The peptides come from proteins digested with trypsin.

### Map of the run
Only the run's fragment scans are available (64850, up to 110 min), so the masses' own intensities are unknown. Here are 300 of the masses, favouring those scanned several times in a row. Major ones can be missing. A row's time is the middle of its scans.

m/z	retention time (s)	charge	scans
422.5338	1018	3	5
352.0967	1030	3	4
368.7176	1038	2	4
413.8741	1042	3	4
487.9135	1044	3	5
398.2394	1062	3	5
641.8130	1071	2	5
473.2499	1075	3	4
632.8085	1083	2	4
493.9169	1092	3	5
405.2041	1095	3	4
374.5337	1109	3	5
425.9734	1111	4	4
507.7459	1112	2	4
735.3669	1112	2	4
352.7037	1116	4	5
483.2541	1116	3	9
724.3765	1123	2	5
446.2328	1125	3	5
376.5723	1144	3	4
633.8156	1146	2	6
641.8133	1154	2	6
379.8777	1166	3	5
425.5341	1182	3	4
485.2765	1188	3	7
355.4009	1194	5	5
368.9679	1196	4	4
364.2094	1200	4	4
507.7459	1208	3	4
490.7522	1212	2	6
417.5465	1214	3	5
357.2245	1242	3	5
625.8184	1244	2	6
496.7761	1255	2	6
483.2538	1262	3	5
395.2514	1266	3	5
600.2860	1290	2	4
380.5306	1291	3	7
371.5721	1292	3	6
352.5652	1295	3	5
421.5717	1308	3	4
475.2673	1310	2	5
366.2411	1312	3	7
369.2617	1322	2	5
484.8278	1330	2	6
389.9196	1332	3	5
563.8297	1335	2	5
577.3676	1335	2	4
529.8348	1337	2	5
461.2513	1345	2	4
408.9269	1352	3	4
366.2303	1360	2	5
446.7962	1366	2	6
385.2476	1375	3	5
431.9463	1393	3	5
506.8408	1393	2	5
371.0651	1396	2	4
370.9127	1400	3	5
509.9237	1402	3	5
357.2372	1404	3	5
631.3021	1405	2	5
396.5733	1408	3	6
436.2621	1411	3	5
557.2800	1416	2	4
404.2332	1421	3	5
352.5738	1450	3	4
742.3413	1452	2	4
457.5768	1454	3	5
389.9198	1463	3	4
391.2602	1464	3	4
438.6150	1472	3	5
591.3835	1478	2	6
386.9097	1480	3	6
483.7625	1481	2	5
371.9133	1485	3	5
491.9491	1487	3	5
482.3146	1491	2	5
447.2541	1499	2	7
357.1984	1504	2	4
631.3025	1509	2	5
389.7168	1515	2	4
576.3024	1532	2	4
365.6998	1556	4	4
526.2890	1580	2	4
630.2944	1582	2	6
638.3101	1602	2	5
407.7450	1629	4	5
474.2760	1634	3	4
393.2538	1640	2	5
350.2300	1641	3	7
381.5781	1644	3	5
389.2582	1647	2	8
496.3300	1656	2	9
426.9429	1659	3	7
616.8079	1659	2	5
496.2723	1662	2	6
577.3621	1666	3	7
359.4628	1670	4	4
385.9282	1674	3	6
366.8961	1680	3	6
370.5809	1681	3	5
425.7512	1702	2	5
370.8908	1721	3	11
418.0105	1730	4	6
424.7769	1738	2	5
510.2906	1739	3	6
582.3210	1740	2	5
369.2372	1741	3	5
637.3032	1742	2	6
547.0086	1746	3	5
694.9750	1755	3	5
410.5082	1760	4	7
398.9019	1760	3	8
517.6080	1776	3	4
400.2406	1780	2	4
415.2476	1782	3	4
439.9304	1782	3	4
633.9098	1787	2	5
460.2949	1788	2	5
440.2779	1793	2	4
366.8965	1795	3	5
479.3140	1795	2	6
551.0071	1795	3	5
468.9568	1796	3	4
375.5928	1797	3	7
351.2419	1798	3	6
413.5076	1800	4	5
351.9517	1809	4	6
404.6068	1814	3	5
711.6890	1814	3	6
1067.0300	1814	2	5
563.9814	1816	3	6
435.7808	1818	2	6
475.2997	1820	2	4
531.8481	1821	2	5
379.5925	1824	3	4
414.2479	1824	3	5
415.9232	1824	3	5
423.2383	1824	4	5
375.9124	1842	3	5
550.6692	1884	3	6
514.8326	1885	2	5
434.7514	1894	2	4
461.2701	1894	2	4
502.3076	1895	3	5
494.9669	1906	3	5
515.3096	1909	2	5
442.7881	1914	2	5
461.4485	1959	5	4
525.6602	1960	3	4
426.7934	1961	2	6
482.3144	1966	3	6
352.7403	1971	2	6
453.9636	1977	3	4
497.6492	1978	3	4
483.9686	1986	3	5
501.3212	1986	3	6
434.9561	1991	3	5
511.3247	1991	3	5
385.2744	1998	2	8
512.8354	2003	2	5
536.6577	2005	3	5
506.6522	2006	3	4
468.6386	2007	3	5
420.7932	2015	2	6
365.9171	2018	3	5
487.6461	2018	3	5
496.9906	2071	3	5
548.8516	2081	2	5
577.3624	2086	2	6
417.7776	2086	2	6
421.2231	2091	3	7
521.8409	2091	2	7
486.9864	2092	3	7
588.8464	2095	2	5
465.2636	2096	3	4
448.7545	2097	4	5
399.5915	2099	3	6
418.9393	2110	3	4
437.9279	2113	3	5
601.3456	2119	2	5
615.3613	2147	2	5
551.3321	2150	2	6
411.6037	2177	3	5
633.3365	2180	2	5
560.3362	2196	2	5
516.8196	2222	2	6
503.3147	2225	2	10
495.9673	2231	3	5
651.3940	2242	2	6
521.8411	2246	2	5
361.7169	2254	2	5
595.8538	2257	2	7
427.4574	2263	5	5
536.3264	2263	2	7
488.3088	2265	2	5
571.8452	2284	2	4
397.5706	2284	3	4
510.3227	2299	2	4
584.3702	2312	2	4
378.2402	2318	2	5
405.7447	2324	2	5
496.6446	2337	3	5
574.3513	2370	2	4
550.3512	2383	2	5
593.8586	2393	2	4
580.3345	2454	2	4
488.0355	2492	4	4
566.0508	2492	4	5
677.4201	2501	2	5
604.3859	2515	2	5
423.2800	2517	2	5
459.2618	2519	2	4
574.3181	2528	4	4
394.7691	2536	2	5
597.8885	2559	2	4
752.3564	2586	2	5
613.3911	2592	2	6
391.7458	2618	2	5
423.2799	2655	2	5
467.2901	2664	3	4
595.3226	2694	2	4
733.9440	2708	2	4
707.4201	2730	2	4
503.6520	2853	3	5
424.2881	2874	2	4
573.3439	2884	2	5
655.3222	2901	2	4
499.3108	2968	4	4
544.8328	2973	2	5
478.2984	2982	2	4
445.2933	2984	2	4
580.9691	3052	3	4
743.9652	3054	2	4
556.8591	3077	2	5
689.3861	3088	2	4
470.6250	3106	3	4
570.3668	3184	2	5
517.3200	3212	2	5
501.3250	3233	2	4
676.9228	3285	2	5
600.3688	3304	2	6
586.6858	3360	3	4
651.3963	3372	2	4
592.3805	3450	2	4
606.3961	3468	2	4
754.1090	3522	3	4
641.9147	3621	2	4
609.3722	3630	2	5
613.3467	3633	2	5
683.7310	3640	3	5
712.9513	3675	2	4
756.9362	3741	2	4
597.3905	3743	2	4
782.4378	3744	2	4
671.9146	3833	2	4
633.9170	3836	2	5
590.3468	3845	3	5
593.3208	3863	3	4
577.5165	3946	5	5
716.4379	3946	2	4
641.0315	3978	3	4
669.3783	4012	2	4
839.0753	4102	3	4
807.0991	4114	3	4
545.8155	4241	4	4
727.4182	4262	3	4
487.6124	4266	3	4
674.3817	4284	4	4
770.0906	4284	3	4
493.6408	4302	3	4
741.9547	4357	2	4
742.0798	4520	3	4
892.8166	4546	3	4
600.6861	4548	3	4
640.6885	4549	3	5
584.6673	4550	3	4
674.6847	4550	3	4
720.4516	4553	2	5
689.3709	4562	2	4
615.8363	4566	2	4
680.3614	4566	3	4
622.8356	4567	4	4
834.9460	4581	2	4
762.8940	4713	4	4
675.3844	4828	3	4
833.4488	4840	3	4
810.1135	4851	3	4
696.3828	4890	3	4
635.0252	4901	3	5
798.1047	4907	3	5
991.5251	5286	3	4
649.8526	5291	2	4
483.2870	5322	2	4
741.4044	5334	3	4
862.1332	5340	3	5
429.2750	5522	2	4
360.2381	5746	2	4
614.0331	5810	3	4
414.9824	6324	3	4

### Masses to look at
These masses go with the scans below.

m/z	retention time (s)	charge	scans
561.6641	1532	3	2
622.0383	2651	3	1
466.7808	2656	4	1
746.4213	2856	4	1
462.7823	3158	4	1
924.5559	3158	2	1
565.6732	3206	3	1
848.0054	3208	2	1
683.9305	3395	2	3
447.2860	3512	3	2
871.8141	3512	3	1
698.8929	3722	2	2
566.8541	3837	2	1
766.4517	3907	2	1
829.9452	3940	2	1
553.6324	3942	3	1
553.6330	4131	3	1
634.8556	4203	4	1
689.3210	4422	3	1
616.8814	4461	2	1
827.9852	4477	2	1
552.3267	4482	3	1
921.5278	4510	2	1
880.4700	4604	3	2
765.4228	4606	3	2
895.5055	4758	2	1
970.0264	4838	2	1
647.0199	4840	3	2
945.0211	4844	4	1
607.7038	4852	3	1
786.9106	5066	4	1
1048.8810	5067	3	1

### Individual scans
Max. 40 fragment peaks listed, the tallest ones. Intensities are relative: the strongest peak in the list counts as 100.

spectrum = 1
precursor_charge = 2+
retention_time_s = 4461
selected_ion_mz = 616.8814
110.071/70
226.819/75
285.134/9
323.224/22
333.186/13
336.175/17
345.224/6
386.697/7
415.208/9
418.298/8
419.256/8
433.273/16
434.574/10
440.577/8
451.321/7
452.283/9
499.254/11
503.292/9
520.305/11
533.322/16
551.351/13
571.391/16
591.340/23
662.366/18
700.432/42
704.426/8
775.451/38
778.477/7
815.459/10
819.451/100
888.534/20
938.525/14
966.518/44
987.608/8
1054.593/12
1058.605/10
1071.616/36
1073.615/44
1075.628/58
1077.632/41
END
Peptide: [+304.2071]-LDELIVAR
Reliability: 99%
Ions assigned: 345.224 is y3; 418.298 is b1; 533.322 is b2; 571.391 is y5; 662.366 is b3; 700.432 is y6; 775.451 is b4; 815.459 is y7; 888.534 is b5; 987.608 is b6

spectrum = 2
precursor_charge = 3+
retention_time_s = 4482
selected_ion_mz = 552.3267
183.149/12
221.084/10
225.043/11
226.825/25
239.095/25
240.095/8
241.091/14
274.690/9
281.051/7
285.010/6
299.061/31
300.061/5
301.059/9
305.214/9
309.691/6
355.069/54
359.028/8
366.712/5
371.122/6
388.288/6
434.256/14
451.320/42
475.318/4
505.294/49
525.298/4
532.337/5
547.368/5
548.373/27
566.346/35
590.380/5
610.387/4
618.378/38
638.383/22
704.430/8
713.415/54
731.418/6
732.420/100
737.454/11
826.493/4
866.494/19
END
Peptide: [+304.2071]-EAINPLFDK[+304.2071]
Reliability: 99%
Ions assigned: 305.214 is whole tag; 434.256 is b1; 451.320 is y1; 505.294 is b2; 566.346 is y2; 590.380 is a3; 618.378 is b3; 704.430 is a4; 713.415 is y3; 732.420 is b4; 826.493 is y4

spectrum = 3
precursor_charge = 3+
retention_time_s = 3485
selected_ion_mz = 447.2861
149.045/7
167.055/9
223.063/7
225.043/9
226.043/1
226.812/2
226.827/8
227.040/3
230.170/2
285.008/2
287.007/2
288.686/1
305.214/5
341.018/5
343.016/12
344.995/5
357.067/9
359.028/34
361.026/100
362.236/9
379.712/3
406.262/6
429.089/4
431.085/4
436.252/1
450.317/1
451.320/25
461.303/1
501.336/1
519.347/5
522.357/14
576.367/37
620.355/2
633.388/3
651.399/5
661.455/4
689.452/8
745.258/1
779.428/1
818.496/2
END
Peptide: [+304.2071]-TLGIEAK[+304.2071]
Reliability: 99%
Ions assigned: 305.214 is whole tag; 406.262 is b1; 451.320 is y1; 501.336 is b2-H2O; 519.347 is b2; 522.357 is y2; 576.367 is b3; 633.388 is y3-H2O; 651.399 is y3; 661.455 is a4; 689.452 is b4; 818.496 is b5

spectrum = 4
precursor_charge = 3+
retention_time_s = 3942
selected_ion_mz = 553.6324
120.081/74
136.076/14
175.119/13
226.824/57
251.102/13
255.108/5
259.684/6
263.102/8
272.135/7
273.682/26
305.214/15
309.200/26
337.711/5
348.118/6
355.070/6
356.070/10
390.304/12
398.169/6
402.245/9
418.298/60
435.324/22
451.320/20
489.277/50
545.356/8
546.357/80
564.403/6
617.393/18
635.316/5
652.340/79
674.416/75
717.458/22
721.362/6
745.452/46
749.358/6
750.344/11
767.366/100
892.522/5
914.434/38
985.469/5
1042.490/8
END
Peptide: [+304.2071]-LQAGAFN[+0.9840]YSLNR
Reliability: 99%
Ions assigned: 120.081 is Imm-F; 136.076 is Imm-Y; 175.119 is y1; 251.102 is int YS; 263.102 is int FN[+0.9840]; 272.135 is y2-NH3; 305.214 is whole tag; 390.304 is a1; 402.245 is y3; 418.298 is b1; 489.277 is y4; 546.357 is b2; 617.393 is b3; 635.316 is y5-NH3; 652.340 is y5; 674.416 is b4; 717.458 is a5; 745.452 is b5; 749.358 is y6-H2O; 750.344 is y6-NH3; 767.366 is y6; 892.522 is b6; 914.434 is y7; 985.469 is y8; 1042.490 is y9

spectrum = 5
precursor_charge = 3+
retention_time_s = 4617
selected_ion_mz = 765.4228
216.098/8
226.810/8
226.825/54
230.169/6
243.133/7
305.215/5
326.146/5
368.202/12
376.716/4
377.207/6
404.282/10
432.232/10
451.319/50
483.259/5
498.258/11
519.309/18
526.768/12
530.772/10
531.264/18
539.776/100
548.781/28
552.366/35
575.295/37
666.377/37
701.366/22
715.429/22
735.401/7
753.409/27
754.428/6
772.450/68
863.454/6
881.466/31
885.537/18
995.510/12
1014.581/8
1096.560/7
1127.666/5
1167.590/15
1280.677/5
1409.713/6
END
Peptide: [+304.2071]-VDFSQNTALEIGYTK[+304.2071]
Reliability: 99%
Ions assigned: 216.098 is int SQ; 243.133 is int LE; 305.215 is whole tag; 404.282 is b1; 451.319 is y1; 519.309 is b2; 552.366 is y2; 666.377 is b3; 715.429 is y3; 735.401 is b4-H2O; 753.409 is b4; 772.450 is y4; 863.454 is b5-H2O; 881.466 is b5; 885.537 is y5; 995.510 is b6; 1014.581 is y6; 1096.560 is b7; 1127.666 is y7; 1167.590 is b8; 1280.677 is b9; 1409.713 is b10

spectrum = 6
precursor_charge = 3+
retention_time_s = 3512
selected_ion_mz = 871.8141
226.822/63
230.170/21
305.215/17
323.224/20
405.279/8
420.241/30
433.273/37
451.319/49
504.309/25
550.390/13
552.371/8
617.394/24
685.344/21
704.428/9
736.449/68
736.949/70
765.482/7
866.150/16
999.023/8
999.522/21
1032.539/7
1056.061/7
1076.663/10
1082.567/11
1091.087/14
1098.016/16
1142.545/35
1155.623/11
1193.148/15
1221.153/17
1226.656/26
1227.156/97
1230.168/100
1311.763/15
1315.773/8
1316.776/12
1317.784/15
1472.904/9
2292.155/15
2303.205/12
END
Peptide: [+304.2071]-QAISYC[+57.0215]DARPAPLTNTVK[+304.2071]
Reliability: 99%
Ions assigned: 305.215 is whole tag; 405.279 is a1; 433.273 is b1; 451.319 is y1; 504.309 is b2; 550.390 is y2; 617.394 is b3; 685.344 is b9++; 704.428 is b4; 736.449 is y11++; 736.949 is y11++ 13C; 765.482 is y4; 999.023 is y15++; 1076.663 is y7; 1082.567 is y17-NH3++; 1091.087 is y17++; 1142.545 is b7

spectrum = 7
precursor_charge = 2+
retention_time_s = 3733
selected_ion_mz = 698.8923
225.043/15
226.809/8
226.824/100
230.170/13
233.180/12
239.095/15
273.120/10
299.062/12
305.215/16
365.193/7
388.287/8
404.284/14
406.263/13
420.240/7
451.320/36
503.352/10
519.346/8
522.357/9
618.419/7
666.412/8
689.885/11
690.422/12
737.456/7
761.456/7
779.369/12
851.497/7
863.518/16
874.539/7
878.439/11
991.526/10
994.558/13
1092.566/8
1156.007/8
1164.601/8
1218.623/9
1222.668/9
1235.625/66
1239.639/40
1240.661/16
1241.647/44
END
Peptide: [+304.2071]-TLVSSAMIDR
Reliability: 99%
Ions assigned: 273.120 is y2-NH3; 305.215 is whole tag; 406.263 is b1; 519.346 is b2; 618.419 is b3; 689.885 is parent-H2O++; 779.369 is y7; 863.518 is b6; 878.439 is y8; 991.526 is y9; 994.558 is b7; 1222.668 is b9

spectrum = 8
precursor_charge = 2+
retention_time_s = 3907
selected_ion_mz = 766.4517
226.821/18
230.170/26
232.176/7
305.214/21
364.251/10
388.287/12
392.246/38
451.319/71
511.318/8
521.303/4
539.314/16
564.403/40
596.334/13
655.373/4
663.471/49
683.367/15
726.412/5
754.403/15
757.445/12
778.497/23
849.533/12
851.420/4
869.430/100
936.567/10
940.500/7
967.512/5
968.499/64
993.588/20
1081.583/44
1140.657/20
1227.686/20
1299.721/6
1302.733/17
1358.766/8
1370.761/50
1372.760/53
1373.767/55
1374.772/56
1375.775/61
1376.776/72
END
Peptide: [+304.2071]-SFGSADVLK[+304.2071]
Reliability: 99%
Ions assigned: 305.214 is whole tag; 364.251 is a1; 392.246 is b1; 451.319 is y1; 511.318 is a2; 521.303 is b2-H2O; 539.314 is b2; 564.403 is y2; 596.334 is b3; 655.373 is a4; 663.471 is y3; 683.367 is b4; 726.412 is a5; 754.403 is b5; 757.445 is parent-H2O++; 778.497 is y4; 849.533 is y5; 851.420 is b6-H2O; 869.430 is b6; 936.567 is y6; 940.500 is a7; 968.499 is b7; 993.588 is y7; 1081.583 is b8; 1140.657 is y8

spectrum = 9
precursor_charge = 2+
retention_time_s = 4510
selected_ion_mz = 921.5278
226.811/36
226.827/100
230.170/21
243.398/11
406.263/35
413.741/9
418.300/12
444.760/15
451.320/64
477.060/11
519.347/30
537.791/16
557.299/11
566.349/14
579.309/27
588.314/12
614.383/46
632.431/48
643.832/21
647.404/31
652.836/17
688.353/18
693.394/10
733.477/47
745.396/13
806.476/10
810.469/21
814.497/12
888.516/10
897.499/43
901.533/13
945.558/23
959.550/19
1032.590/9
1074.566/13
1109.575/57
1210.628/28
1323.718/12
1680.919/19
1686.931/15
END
Peptide: [+304.2071]-TLITPDSPFDK[+304.2071]
Reliability: 99%
Ions assigned: 406.263 is b1; 451.320 is y1; 519.347 is b2; 566.349 is y2; 632.431 is b3; 733.477 is b4; 810.469 is y4; 897.499 is y5; 945.558 is b6; 1032.590 is b7; 1109.575 is y7; 1210.628 is y8; 1323.718 is y9

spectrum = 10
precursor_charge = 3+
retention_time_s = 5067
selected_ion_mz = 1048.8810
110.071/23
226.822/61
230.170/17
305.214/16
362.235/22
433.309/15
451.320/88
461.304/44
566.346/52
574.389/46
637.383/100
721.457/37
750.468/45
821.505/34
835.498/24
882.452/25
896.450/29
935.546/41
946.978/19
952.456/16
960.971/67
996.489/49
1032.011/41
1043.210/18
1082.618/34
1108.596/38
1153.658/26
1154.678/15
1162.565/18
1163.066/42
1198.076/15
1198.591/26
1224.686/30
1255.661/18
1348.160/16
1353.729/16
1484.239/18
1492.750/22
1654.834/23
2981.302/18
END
Peptide: [+304.2071]-GVLFNSGEFNGLDHEAAFNAIADK[+304.2071]
Reliability: 99%
Ions assigned: 110.071 is Imm-H; 305.214 is whole tag; 362.235 is b1; 433.309 is a2; 451.320 is y1; 461.304 is b2; 566.346 is y2; 574.389 is b3; 637.383 is y3; 721.457 is b4; 750.468 is y4; 821.505 is y5; 835.498 is b5; 896.450 is b14++; 935.546 is y6; 952.456 is b15-NH3++; 960.971 is b15++; 996.489 is b16++; 1032.011 is b17++; 1043.210 is parent-NH3+++; 1082.618 is y7; 1108.596 is b8; 1153.658 is y8; 1162.565 is b19++; 1163.066 is b19++ 13C; 1198.076 is b20++; 1224.686 is y9; 1255.661 is b9; 1353.729 is y10; 1654.834 is b13

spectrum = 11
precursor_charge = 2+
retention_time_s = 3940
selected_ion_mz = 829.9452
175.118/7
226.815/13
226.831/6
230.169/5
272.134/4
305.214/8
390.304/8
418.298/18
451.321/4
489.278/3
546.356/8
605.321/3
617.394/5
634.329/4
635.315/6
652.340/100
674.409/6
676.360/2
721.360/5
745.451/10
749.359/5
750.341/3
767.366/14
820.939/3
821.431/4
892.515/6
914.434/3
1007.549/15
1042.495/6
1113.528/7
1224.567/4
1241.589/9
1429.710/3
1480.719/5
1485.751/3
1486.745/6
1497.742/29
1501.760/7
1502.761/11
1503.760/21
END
The same neutral mass as scan 4, in a different charge state and at about the same time. The peaks in common include scan 4's b5, b6, y1, y4, y5, y6, y7 and y9.
Peptide: [+304.2071]-LQAGAFN[+0.9840]YSLNR
Reliability: 99%
Ions assigned: 175.118 is y1; 272.134 is y2-NH3; 305.214 is whole tag; 390.304 is a1; 418.298 is b1; 489.278 is y4; 546.356 is b2; 617.394 is b3; 634.329 is y5-H2O; 635.315 is y5-NH3; 652.340 is y5; 674.409 is b4; 745.451 is b5; 749.359 is y6-H2O; 750.341 is y6-NH3; 767.366 is y6; 820.939 is parent-H2O++; 821.431 is parent-NH3++; 892.515 is b6; 914.434 is y7; 1007.549 is b7; 1042.495 is y9; 1113.528 is y10; 1224.567 is y11-NH3; 1241.589 is y11

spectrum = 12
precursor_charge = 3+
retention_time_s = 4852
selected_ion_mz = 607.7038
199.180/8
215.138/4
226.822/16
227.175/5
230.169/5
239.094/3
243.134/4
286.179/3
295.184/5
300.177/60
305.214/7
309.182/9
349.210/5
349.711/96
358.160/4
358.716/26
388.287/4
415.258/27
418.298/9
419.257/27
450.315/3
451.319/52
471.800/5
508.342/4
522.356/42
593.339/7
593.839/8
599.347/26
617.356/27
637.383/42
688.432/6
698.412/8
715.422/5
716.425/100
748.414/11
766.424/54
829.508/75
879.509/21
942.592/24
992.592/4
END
Peptide: [+304.2071]-NPTVLLIEDAK[+304.2071]
Reliability: 99%
Ions assigned: 199.180 is int LL-CO; 215.138 is int IE-CO; 227.175 is int LL; 243.134 is int IE; 305.214 is whole tag; 358.160 is int IED; 419.257 is b1; 451.319 is y1; 522.356 is y2; 599.347 is b3-H2O; 617.356 is b3; 637.383 is y3; 688.432 is a4; 698.412 is b4-H2O; 716.425 is b4; 748.414 is y4-H2O; 766.424 is y4; 829.508 is b5; 879.509 is y5; 942.592 is b6; 992.592 is y6

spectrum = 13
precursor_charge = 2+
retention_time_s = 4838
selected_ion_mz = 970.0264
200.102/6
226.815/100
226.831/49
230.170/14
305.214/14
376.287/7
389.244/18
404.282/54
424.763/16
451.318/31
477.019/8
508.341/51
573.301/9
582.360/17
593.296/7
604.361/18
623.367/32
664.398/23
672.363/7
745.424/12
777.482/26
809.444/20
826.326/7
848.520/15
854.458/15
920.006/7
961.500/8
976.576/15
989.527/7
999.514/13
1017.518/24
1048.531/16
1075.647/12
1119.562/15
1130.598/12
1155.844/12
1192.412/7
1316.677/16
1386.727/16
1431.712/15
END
Peptide: [+304.2071]-GLEYSYLWN[+0.9840]GK[+304.2071]
Reliability: 99%
Ions assigned: 305.214 is whole tag; 451.318 is y1; 508.341 is y2; 604.361 is b3; 623.367 is y3; 809.444 is y4; 854.458 is b5; 961.500 is parent-NH3++; 989.527 is a6; 999.514 is b6-H2O; 1017.518 is b6; 1130.598 is b7; 1316.677 is b8; 1431.712 is b9

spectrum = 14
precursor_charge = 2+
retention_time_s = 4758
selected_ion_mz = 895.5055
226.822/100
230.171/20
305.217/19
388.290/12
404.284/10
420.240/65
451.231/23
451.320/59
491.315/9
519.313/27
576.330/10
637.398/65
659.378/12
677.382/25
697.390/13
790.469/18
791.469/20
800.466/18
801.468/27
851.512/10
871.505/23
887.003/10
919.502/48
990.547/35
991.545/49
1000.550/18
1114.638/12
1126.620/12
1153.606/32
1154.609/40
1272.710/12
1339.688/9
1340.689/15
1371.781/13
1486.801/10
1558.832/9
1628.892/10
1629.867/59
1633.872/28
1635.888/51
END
Peptide: [+304.2071]-DVGTLEAYWK[+304.2071]
Reliability: 99%
Ions assigned: 305.217 is whole tag; 420.240 is b1; 451.320 is y1; 491.315 is a2; 519.313 is b2; 576.330 is b3; 637.398 is y2; 659.378 is b4-H2O; 677.382 is b4; 790.469 is b5; 800.466 is y3; 871.505 is y4; 887.003 is parent-NH3++; 919.502 is b6; 990.547 is b7; 1000.550 is y5; 1153.606 is b8; 1154.609 is b8 13C; 1339.688 is b9

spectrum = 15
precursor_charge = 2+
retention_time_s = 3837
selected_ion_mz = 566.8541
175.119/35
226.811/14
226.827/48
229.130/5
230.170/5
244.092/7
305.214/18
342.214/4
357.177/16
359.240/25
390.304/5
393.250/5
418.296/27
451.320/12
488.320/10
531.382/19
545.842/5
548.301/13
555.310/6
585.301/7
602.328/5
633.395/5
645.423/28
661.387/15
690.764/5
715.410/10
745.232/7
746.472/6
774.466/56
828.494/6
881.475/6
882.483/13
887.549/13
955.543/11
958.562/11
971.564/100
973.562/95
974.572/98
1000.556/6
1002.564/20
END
Peptide: [+304.2071]-LINEIAR
Reliability: 90%
Ions assigned: 175.119 is y1; 229.130 is y2-NH3; 305.214 is whole tag; 342.214 is y3-NH3; 357.177 is int INE; 359.240 is y3; 390.304 is a1; 418.296 is b1; 531.382 is b2; 585.301 is y5-NH3; 602.328 is y5; 645.423 is b3; 715.410 is y6; 746.472 is a4; 774.466 is b4; 887.549 is b5

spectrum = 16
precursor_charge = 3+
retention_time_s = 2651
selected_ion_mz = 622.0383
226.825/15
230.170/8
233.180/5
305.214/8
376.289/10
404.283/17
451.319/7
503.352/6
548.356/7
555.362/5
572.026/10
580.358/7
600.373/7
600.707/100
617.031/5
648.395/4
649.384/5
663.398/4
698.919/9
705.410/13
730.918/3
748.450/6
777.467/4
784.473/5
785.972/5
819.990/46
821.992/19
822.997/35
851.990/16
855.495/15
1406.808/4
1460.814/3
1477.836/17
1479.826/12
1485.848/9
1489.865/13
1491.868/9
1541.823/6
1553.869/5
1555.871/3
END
Peptide: [+304.2071]-VVSDK[+304.2071]M[+15.9949]EK[+304.2071]
Reliability: 90%
Ions assigned: 305.214 is whole tag; 376.289 is a1; 404.283 is b1; 451.319 is y1; 503.352 is b2; 580.358 is y2; 600.707 is parent-CH4SO+++; 663.398 is y3-CH4SO; 698.919 is y7-CH4SO++; 705.410 is b4; 730.918 is y7++; 1460.814 is y7

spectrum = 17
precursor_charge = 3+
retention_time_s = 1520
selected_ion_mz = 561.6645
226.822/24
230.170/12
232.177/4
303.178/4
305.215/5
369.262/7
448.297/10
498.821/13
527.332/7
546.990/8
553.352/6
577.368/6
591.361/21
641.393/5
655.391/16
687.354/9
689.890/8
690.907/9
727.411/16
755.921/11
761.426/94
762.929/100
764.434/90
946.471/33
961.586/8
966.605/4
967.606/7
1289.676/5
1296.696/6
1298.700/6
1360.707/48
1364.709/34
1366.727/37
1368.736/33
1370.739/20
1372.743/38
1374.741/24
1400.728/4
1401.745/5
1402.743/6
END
Peptide: [+304.2071]-K[+304.2071]GTTGQQAQR
Reliability: 99%
Ions assigned: 303.178 is y2; 305.215 is whole tag; 369.262 is b1++; 448.297 is b3++; 498.821 is b4++; 527.332 is b5++; 591.361 is b6++; 655.391 is b7++; 687.354 is y6; 690.907 is b8++; 946.471 is y9

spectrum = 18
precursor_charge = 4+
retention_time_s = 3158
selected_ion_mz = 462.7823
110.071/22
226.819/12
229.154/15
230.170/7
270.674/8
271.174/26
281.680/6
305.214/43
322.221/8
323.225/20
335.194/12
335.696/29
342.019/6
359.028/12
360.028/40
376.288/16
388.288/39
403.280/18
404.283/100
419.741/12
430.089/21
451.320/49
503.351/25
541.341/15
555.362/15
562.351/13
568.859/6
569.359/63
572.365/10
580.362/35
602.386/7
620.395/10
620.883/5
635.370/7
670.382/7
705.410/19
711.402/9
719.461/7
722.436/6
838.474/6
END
Relative to scan 16, this peptide measures about 15.99 Da lighter. Recurring here: that scan's b1, b2, b4, y1 and y2.
Peptide: [+304.2071]-VVSDK[+304.2071]MEK[+304.2071]
Reliability: 99%
Ions assigned: 281.680 is y2-H2O++; 305.214 is whole tag; 376.288 is a1; 404.283 is b1; 451.320 is y1; 503.351 is b2; 562.351 is y2-H2O; 569.359 is b5++; 580.362 is y2; 635.370 is int SDK[+304.2071]; 705.410 is b4; 711.402 is y3

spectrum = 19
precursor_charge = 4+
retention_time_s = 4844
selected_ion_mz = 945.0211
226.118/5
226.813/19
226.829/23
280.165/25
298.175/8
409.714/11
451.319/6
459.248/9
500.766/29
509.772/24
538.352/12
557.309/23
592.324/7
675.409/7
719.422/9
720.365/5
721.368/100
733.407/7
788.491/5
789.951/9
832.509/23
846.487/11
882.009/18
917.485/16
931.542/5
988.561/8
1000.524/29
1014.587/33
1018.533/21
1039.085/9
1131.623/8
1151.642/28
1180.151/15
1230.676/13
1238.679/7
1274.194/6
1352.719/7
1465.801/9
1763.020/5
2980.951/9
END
Peptide: [+304.2071]-ESAEPVTIVSTGPQTNVALLLNSHPELHSK[+304.2071]
Reliability: 99%
Ions assigned: 226.118 is int PQ; 280.165 is int PVT-H2O; 298.175 is int PVT; 451.319 is y1; 538.352 is y2; 592.324 is b3; 675.409 is y3; 721.368 is b4; 733.407 is y10++; 788.491 is y4; 789.951 is y11++; 846.487 is y12++; 882.009 is y13++; 917.485 is b6; 931.542 is y14++; 988.561 is y15++; 1000.524 is b7-H2O; 1014.587 is y6; 1018.533 is b7; 1039.085 is y16++; 1131.623 is b8; 1151.642 is y7; 1180.151 is y19++; 1230.676 is b9; 1238.679 is y8; 1274.194 is y21++; 1352.719 is y9; 1465.801 is y10; 1763.020 is y13

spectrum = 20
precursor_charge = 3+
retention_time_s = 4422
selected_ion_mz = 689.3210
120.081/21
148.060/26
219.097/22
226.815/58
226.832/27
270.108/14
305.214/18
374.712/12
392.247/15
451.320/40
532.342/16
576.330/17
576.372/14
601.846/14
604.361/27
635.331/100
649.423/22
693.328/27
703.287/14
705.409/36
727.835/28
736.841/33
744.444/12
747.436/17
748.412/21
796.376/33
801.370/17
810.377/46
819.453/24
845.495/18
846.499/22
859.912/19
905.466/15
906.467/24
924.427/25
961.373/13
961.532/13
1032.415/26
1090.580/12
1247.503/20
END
Peptide: [+304.2071]-SQDLASQAEESFVEAE, carrying a sodium ion in place of a proton (+21.982 Da) at an undetermined site
Reliability: 90%
Ions assigned: 120.081 is Imm-F; 148.060 is y1; 219.097 is y2; 305.214 is whole tag; 392.247 is b1; 635.331 is b3; 748.412 is b4; 819.453 is b5; 961.373 is y8; 1032.415 is y9; 1247.503 is y11

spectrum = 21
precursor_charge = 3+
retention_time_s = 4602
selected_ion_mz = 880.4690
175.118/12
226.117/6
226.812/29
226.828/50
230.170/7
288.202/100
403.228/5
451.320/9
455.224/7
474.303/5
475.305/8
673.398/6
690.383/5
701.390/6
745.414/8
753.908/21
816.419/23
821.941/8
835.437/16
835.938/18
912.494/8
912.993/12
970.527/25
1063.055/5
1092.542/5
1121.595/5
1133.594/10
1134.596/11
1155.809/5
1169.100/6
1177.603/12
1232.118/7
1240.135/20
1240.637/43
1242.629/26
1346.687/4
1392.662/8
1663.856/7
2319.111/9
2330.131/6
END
Peptide: [+304.2071]-N[-17.0265]WIDK[+304.2071]EEYPQSAAIDLR
Reliability: 70%
Lower-ranked matches: something unlisted (prob. 30%)
Ions assigned: 175.118 is y1; 226.117 is int PQ; 288.202 is y2; 403.228 is y3; 455.224 is int PQSAA; 673.398 is a3; 701.390 is b3; 745.414 is y7; 753.908 is b7++; 816.419 is b4; 835.437 is b8++; 835.938 is b8++ 13C; 912.494 is y13++; 912.993 is y13++ 13C; 970.527 is y9; 1133.594 is y10; 1134.596 is y10 13C

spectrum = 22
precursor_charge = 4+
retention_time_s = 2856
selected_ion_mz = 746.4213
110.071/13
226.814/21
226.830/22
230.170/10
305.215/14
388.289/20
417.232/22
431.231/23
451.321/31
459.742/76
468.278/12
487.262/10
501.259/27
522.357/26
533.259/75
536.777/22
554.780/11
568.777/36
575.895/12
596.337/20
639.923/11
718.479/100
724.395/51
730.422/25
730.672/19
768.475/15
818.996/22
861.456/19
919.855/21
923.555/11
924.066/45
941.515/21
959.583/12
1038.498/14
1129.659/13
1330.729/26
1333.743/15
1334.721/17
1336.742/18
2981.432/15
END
Peptide: [+304.2071]-YQQHGM[+15.9949]APLTQEQK[+304.2071]PVAK[+304.2071]
Reliability: 99%
Ions assigned: 110.071 is Imm-H; 305.215 is whole tag; 431.231 is b4++; 451.321 is y1; 459.742 is b5++; 468.278 is b1; 522.357 is y2; 533.259 is b6++; 568.777 is b7++; 575.895 is y5++; 596.337 is b2; 639.923 is y6++; 718.479 is y4; 724.395 is b3; 730.422 is parent-CH4SO++++; 730.672 is parent-CH4SO++++ 13C; 768.475 is y8++; 818.996 is y9++; 861.456 is b4; 924.066 is y11++; 959.583 is y12++

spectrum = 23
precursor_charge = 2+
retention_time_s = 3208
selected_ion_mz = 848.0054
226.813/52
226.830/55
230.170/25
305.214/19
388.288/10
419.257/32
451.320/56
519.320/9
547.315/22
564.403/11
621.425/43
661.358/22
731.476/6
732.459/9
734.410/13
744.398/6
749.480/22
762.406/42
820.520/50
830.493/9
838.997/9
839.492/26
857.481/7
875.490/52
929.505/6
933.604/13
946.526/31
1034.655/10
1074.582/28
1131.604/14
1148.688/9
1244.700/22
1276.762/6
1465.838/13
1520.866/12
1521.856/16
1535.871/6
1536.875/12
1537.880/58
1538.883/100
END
Peptide: [+304.2071]-NQNTIAQGLK[+304.2071]
Reliability: 99%
Ions assigned: 305.214 is whole tag; 419.257 is b1; 451.320 is y1; 519.320 is a2; 547.315 is b2; 564.403 is y2; 621.425 is y3; 661.358 is b3; 731.476 is y4-H2O; 732.459 is y4-NH3; 734.410 is a4; 744.398 is b4-H2O; 749.480 is y4; 762.406 is b4; 820.520 is y5; 838.997 is parent-H2O++; 839.492 is parent-NH3++; 857.481 is b5-H2O; 875.490 is b5; 929.505 is b6-NH3; 933.604 is y6; 946.526 is b6; 1034.655 is y7; 1074.582 is b7; 1131.604 is b8; 1148.688 is y8; 1244.700 is b9; 1276.762 is y9

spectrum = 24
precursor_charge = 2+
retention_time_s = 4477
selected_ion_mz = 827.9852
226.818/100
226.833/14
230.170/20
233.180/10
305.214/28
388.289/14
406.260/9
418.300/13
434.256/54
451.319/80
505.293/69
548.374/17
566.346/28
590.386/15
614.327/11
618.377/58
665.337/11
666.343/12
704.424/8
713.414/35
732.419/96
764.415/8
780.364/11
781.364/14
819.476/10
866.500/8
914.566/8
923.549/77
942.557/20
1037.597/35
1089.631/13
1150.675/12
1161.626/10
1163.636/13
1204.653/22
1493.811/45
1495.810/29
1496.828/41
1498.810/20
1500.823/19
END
Same neutral mass as scan 2, at another charge and at about the same time. The peaks in common include that scan's b1, b2, b3, b4, y1, y2 and y3.
Peptide: [+304.2071]-EAINPLFDK[+304.2071]
Reliability: 99%
Ions assigned: 305.214 is whole tag; 406.260 is a1; 434.256 is b1; 451.319 is y1; 505.293 is b2; 566.346 is y2; 590.386 is a3; 618.377 is b3; 704.424 is a4; 713.414 is y3; 732.419 is b4; 819.476 is parent-NH3++; 914.566 is a6; 923.549 is y5; 942.557 is b6; 1037.597 is y6; 1089.631 is b7; 1150.675 is y7; 1204.653 is b8

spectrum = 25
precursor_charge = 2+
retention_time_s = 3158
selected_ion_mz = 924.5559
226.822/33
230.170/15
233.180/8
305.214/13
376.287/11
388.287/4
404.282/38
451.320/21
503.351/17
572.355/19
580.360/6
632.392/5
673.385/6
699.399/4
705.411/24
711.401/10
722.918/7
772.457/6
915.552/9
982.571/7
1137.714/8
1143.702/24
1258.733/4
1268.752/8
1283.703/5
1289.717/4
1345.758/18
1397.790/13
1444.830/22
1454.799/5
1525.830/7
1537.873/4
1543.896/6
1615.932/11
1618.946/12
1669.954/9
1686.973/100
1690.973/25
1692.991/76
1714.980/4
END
The same neutral mass as scan 18, at another charge and at about the same time. The peaks in common include that scan's b1, b2, b4, y1, y2 and y3.
Peptide: [+304.2071]-VVSDK[+304.2071]MEK[+304.2071]
Reliability: 99%
Ions assigned: 305.214 is whole tag; 376.287 is a1; 404.282 is b1; 451.320 is y1; 503.351 is b2; 572.355 is y4++; 580.360 is y2; 673.385 is y6++; 699.399 is b7++; 705.411 is b4; 711.401 is y3; 722.918 is y7++; 915.552 is parent-H2O++; 1137.714 is b5; 1143.702 is y4; 1258.733 is y5; 1268.752 is b6; 1345.758 is y6; 1397.790 is b7; 1444.830 is y7

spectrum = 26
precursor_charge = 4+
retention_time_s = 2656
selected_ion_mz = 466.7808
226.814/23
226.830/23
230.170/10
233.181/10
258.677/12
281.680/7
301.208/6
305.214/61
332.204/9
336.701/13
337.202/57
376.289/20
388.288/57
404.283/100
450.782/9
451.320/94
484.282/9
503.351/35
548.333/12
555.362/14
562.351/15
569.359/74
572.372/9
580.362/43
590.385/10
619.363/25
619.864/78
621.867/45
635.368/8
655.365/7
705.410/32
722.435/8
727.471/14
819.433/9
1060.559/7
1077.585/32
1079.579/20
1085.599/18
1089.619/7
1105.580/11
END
The same neutral mass as scan 16, at another charge and at about the same time. The peaks in common include scan 16's b1, b2, b4, y1 and y2.
Peptide: [+304.2071]-VVSDK[+304.2071]M[+15.9949]EK[+304.2071]
Reliability: 99%
Ions assigned: 281.680 is y2-H2O++; 305.214 is whole tag; 376.289 is a1; 404.283 is b1; 450.782 is parent-CH4SO++++; 451.320 is y1; 503.351 is b2; 548.333 is int DK[+304.2071]; 562.351 is y2-H2O; 569.359 is b5++; 572.372 is b3-H2O; 580.362 is y2; 590.385 is b3; 635.368 is int SDK[+304.2071]; 705.410 is b4

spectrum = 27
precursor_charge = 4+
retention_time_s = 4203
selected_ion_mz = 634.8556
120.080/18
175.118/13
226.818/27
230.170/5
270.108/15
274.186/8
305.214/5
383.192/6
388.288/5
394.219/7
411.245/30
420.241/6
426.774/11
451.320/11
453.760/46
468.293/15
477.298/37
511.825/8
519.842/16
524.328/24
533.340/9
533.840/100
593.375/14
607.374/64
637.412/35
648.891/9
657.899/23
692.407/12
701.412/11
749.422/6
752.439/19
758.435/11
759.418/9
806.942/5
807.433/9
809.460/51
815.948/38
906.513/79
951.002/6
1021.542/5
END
Peptide: [+304.2071]-DK[+304.2071]TLFTSNDPGDLIHVR
Reliability: 99%
Ions assigned: 120.080 is Imm-F; 175.118 is y1; 270.108 is int DPG; 274.186 is y2; 305.214 is whole tag; 383.192 is int PGDL; 394.219 is y3-NH3; 411.245 is y3; 420.241 is b1; 426.774 is b2++; 453.760 is y8++; 468.293 is b3-H2O++; 477.298 is b3++; 524.328 is y4; 533.840 is b4++; 607.374 is b5++; 637.412 is y5; 648.891 is b6-H2O++; 657.899 is b6++; 692.407 is b7-H2O++; 701.412 is b7++; 749.422 is b8-H2O++; 752.439 is y6; 758.435 is b8++; 806.942 is b9-H2O++; 807.433 is b9-NH3++; 809.460 is y7; 815.948 is b9++; 906.513 is y8; 1021.542 is y9

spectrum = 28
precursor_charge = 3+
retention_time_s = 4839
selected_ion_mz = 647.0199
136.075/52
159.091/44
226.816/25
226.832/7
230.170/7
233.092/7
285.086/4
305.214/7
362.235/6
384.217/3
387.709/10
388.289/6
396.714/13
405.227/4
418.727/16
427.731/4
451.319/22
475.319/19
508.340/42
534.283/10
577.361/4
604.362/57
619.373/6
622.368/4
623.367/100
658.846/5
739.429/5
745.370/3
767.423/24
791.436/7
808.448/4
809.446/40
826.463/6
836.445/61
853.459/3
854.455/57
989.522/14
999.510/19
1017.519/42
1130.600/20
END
Same neutral mass as scan 13, at another charge and at about the same time. Shared peaks include scan 13's b3, b5, b6, b7, y1, y2, y3 and y4.
Peptide: [+304.2071]-GLEYSYLWN[+0.9840]GK[+304.2071]
Reliability: 99%
Ions assigned: 136.075 is Imm-Y; 159.091 is Imm-W; 305.214 is whole tag; 362.235 is b1; 396.714 is y4-NH3++; 405.227 is y4++; 451.319 is y1; 475.319 is b2; 508.340 is y2; 604.362 is b3; 623.367 is y3; 739.429 is a4; 767.423 is b4; 791.436 is y4-H2O; 809.446 is y4; 826.463 is a5; 836.445 is b5-H2O; 854.455 is b5; 989.522 is a6; 999.510 is b6-H2O; 1017.519 is b6; 1130.600 is b7

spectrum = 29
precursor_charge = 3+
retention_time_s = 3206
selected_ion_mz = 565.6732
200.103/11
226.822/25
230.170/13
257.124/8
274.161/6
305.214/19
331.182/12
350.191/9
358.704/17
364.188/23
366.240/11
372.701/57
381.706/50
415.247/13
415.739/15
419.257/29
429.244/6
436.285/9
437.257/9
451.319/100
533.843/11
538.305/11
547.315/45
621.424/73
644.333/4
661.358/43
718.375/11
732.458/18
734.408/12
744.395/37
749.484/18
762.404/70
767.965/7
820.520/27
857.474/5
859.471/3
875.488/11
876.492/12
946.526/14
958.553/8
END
The same neutral mass as scan 23, at another charge and at about the same time. The peaks in common include that scan's b3, b4, b5, b6, y1, y3, y4 and y5.
Peptide: [+304.2071]-NQNTIAQGLK[+304.2071]
Reliability: 99%
Ions assigned: 200.103 is int AQ; 257.124 is int AQG; 305.214 is whole tag; 419.257 is b1; 451.319 is y1; 547.315 is b2; 621.424 is y3; 644.333 is b3-NH3; 661.358 is b3; 732.458 is y4-NH3; 734.408 is a4; 744.395 is b4-H2O; 749.484 is y4; 762.404 is b4; 820.520 is y5; 857.474 is b5-H2O; 875.488 is b5; 876.492 is b5 13C; 946.526 is b6

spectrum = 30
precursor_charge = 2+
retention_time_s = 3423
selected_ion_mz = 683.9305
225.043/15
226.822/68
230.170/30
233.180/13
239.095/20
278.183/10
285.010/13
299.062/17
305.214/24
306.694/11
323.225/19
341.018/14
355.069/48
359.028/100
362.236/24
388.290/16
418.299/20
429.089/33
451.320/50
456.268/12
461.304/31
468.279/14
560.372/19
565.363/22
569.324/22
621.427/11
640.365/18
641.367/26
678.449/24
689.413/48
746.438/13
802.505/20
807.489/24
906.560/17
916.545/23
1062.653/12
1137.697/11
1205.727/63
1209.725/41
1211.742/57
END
Peptide: [+304.2071]-GVVELNK[+304.2071]
Reliability: 99%
Ions assigned: 305.214 is whole tag; 362.236 is b1; 451.320 is y1; 461.304 is b2; 560.372 is b3; 565.363 is y2; 678.449 is y3; 689.413 is b4; 802.505 is b5; 807.489 is y4; 906.560 is y5; 916.545 is b6

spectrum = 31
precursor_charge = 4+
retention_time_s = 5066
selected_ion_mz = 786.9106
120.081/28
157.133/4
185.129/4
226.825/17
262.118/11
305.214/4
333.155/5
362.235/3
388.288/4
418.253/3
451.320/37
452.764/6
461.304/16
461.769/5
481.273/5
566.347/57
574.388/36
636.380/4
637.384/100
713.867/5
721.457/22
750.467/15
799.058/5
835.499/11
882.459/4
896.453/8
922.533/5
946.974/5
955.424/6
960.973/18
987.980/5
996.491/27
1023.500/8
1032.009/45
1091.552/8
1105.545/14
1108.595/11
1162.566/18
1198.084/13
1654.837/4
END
Same neutral mass as scan 10, at another charge and at about the same time. Recurring here: scan 10's b16++, b17++, b19++, b20++, y1, y2, y3 and y4.
Peptide: [+304.2071]-GVLFNSGEFNGLDHEAAFNAIADK[+304.2071]
Reliability: 99%
Ions assigned: 120.081 is Imm-F; 157.133 is int AI-CO; 185.129 is int AI; 262.118 is int FN; 305.214 is whole tag; 333.155 is int AFN; 362.235 is b1; 451.320 is y1; 461.304 is b2; 566.347 is y2; 574.388 is b3; 637.384 is y3; 721.457 is b4; 750.467 is y4; 835.499 is b5; 896.453 is b14++; 922.533 is b6; 960.973 is b15++; 987.980 is b16-NH3++; 996.491 is b16++; 1023.500 is b17-NH3++; 1032.009 is b17++; 1105.545 is b18++; 1108.595 is b8; 1162.566 is b19++; 1198.084 is b20++; 1654.837 is b13

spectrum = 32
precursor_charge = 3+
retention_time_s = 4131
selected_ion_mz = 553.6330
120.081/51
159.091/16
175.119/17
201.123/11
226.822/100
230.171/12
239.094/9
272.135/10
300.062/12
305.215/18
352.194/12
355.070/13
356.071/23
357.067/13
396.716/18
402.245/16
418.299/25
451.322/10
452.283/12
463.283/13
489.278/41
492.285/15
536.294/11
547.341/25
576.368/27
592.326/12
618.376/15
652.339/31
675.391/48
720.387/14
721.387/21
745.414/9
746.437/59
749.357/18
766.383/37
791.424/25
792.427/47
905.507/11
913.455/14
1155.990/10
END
The same neutral mass as scan 11, at another charge, but 3 min later. A modification may sit on another residue here, which would move the fragments between the two sites. The peaks in common include that scan's b1, y1, y4 and y5.
Peptide: [+304.2071]-LQ[+0.9840]AGAFNYSLNR
Reliability: 99%
Ions assigned: 120.081 is Imm-F; 175.119 is y1; 201.123 is int SL; 272.135 is y2-NH3; 305.215 is whole tag; 402.245 is y3; 418.299 is b1; 489.278 is y4; 547.341 is b2; 618.376 is b3; 652.339 is y5; 675.391 is b4; 746.437 is b5; 749.357 is y6-NH3; 766.383 is y6; 913.455 is y7

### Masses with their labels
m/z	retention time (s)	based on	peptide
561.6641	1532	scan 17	[+304.2071]-K[+304.2071]GTTGQQAQR
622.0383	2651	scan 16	[+304.2071]-VVSDK[+304.2071]M[+15.9949]EK[+304.2071]
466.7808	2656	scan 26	[+304.2071]-VVSDK[+304.2071]M[+15.9949]EK[+304.2071]
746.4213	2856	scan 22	[+304.2071]-YQQHGM[+15.9949]APLTQEQK[+304.2071]PVAK[+304.2071]
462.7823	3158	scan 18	[+304.2071]-VVSDK[+304.2071]MEK[+304.2071]
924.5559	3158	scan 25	[+304.2071]-VVSDK[+304.2071]MEK[+304.2071]
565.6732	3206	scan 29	[+304.2071]-NQNTIAQGLK[+304.2071]
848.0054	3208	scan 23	[+304.2071]-NQNTIAQGLK[+304.2071]
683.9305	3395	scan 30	[+304.2071]-GVVELNK[+304.2071]
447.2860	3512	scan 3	[+304.2071]-TLGIEAK[+304.2071]
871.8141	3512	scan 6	[+304.2071]-QAISYC[+57.0215]DARPAPLTNTVK[+304.2071]
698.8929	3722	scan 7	[+304.2071]-TLVSSAMIDR
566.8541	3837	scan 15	[+304.2071]-LINEIAR
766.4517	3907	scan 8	[+304.2071]-SFGSADVLK[+304.2071]
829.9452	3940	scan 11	[+304.2071]-LQAGAFN[+0.9840]YSLNR
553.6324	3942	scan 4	[+304.2071]-LQAGAFN[+0.9840]YSLNR
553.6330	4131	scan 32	[+304.2071]-LQ[+0.9840]AGAFNYSLNR
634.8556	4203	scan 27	[+304.2071]-DK[+304.2071]TLFTSNDPGDLIHVR
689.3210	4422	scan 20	[+304.2071]-SQDLASQAEESFVEAE, carrying a sodium ion in place of a proton (+21.982 Da) at an undetermined site
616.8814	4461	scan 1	[+304.2071]-LDELIVAR
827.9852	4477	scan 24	[+304.2071]-EAINPLFDK[+304.2071]
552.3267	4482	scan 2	[+304.2071]-EAINPLFDK[+304.2071]
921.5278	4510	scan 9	[+304.2071]-TLITPDSPFDK[+304.2071]
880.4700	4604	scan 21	[+304.2071]-N[-17.0265]WIDK[+304.2071]EEYPQSAAIDLR (uncertain)
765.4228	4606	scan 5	[+304.2071]-VDFSQNTALEIGYTK[+304.2071]
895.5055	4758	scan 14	[+304.2071]-DVGTLEAYWK[+304.2071]
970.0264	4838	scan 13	[+304.2071]-GLEYSYLWN[+0.9840]GK[+304.2071]
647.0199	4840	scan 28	[+304.2071]-GLEYSYLWN[+0.9840]GK[+304.2071]
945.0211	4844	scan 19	[+304.2071]-ESAEPVTIVSTGPQTNVALLLNSHPELHSK[+304.2071]
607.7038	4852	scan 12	[+304.2071]-NPTVLLIEDAK[+304.2071]
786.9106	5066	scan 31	[+304.2071]-GVLFNSGEFNGLDHEAAFNAIADK[+304.2071]
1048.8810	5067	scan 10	[+304.2071]-GVLFNSGEFNGLDHEAAFNAIADK[+304.2071]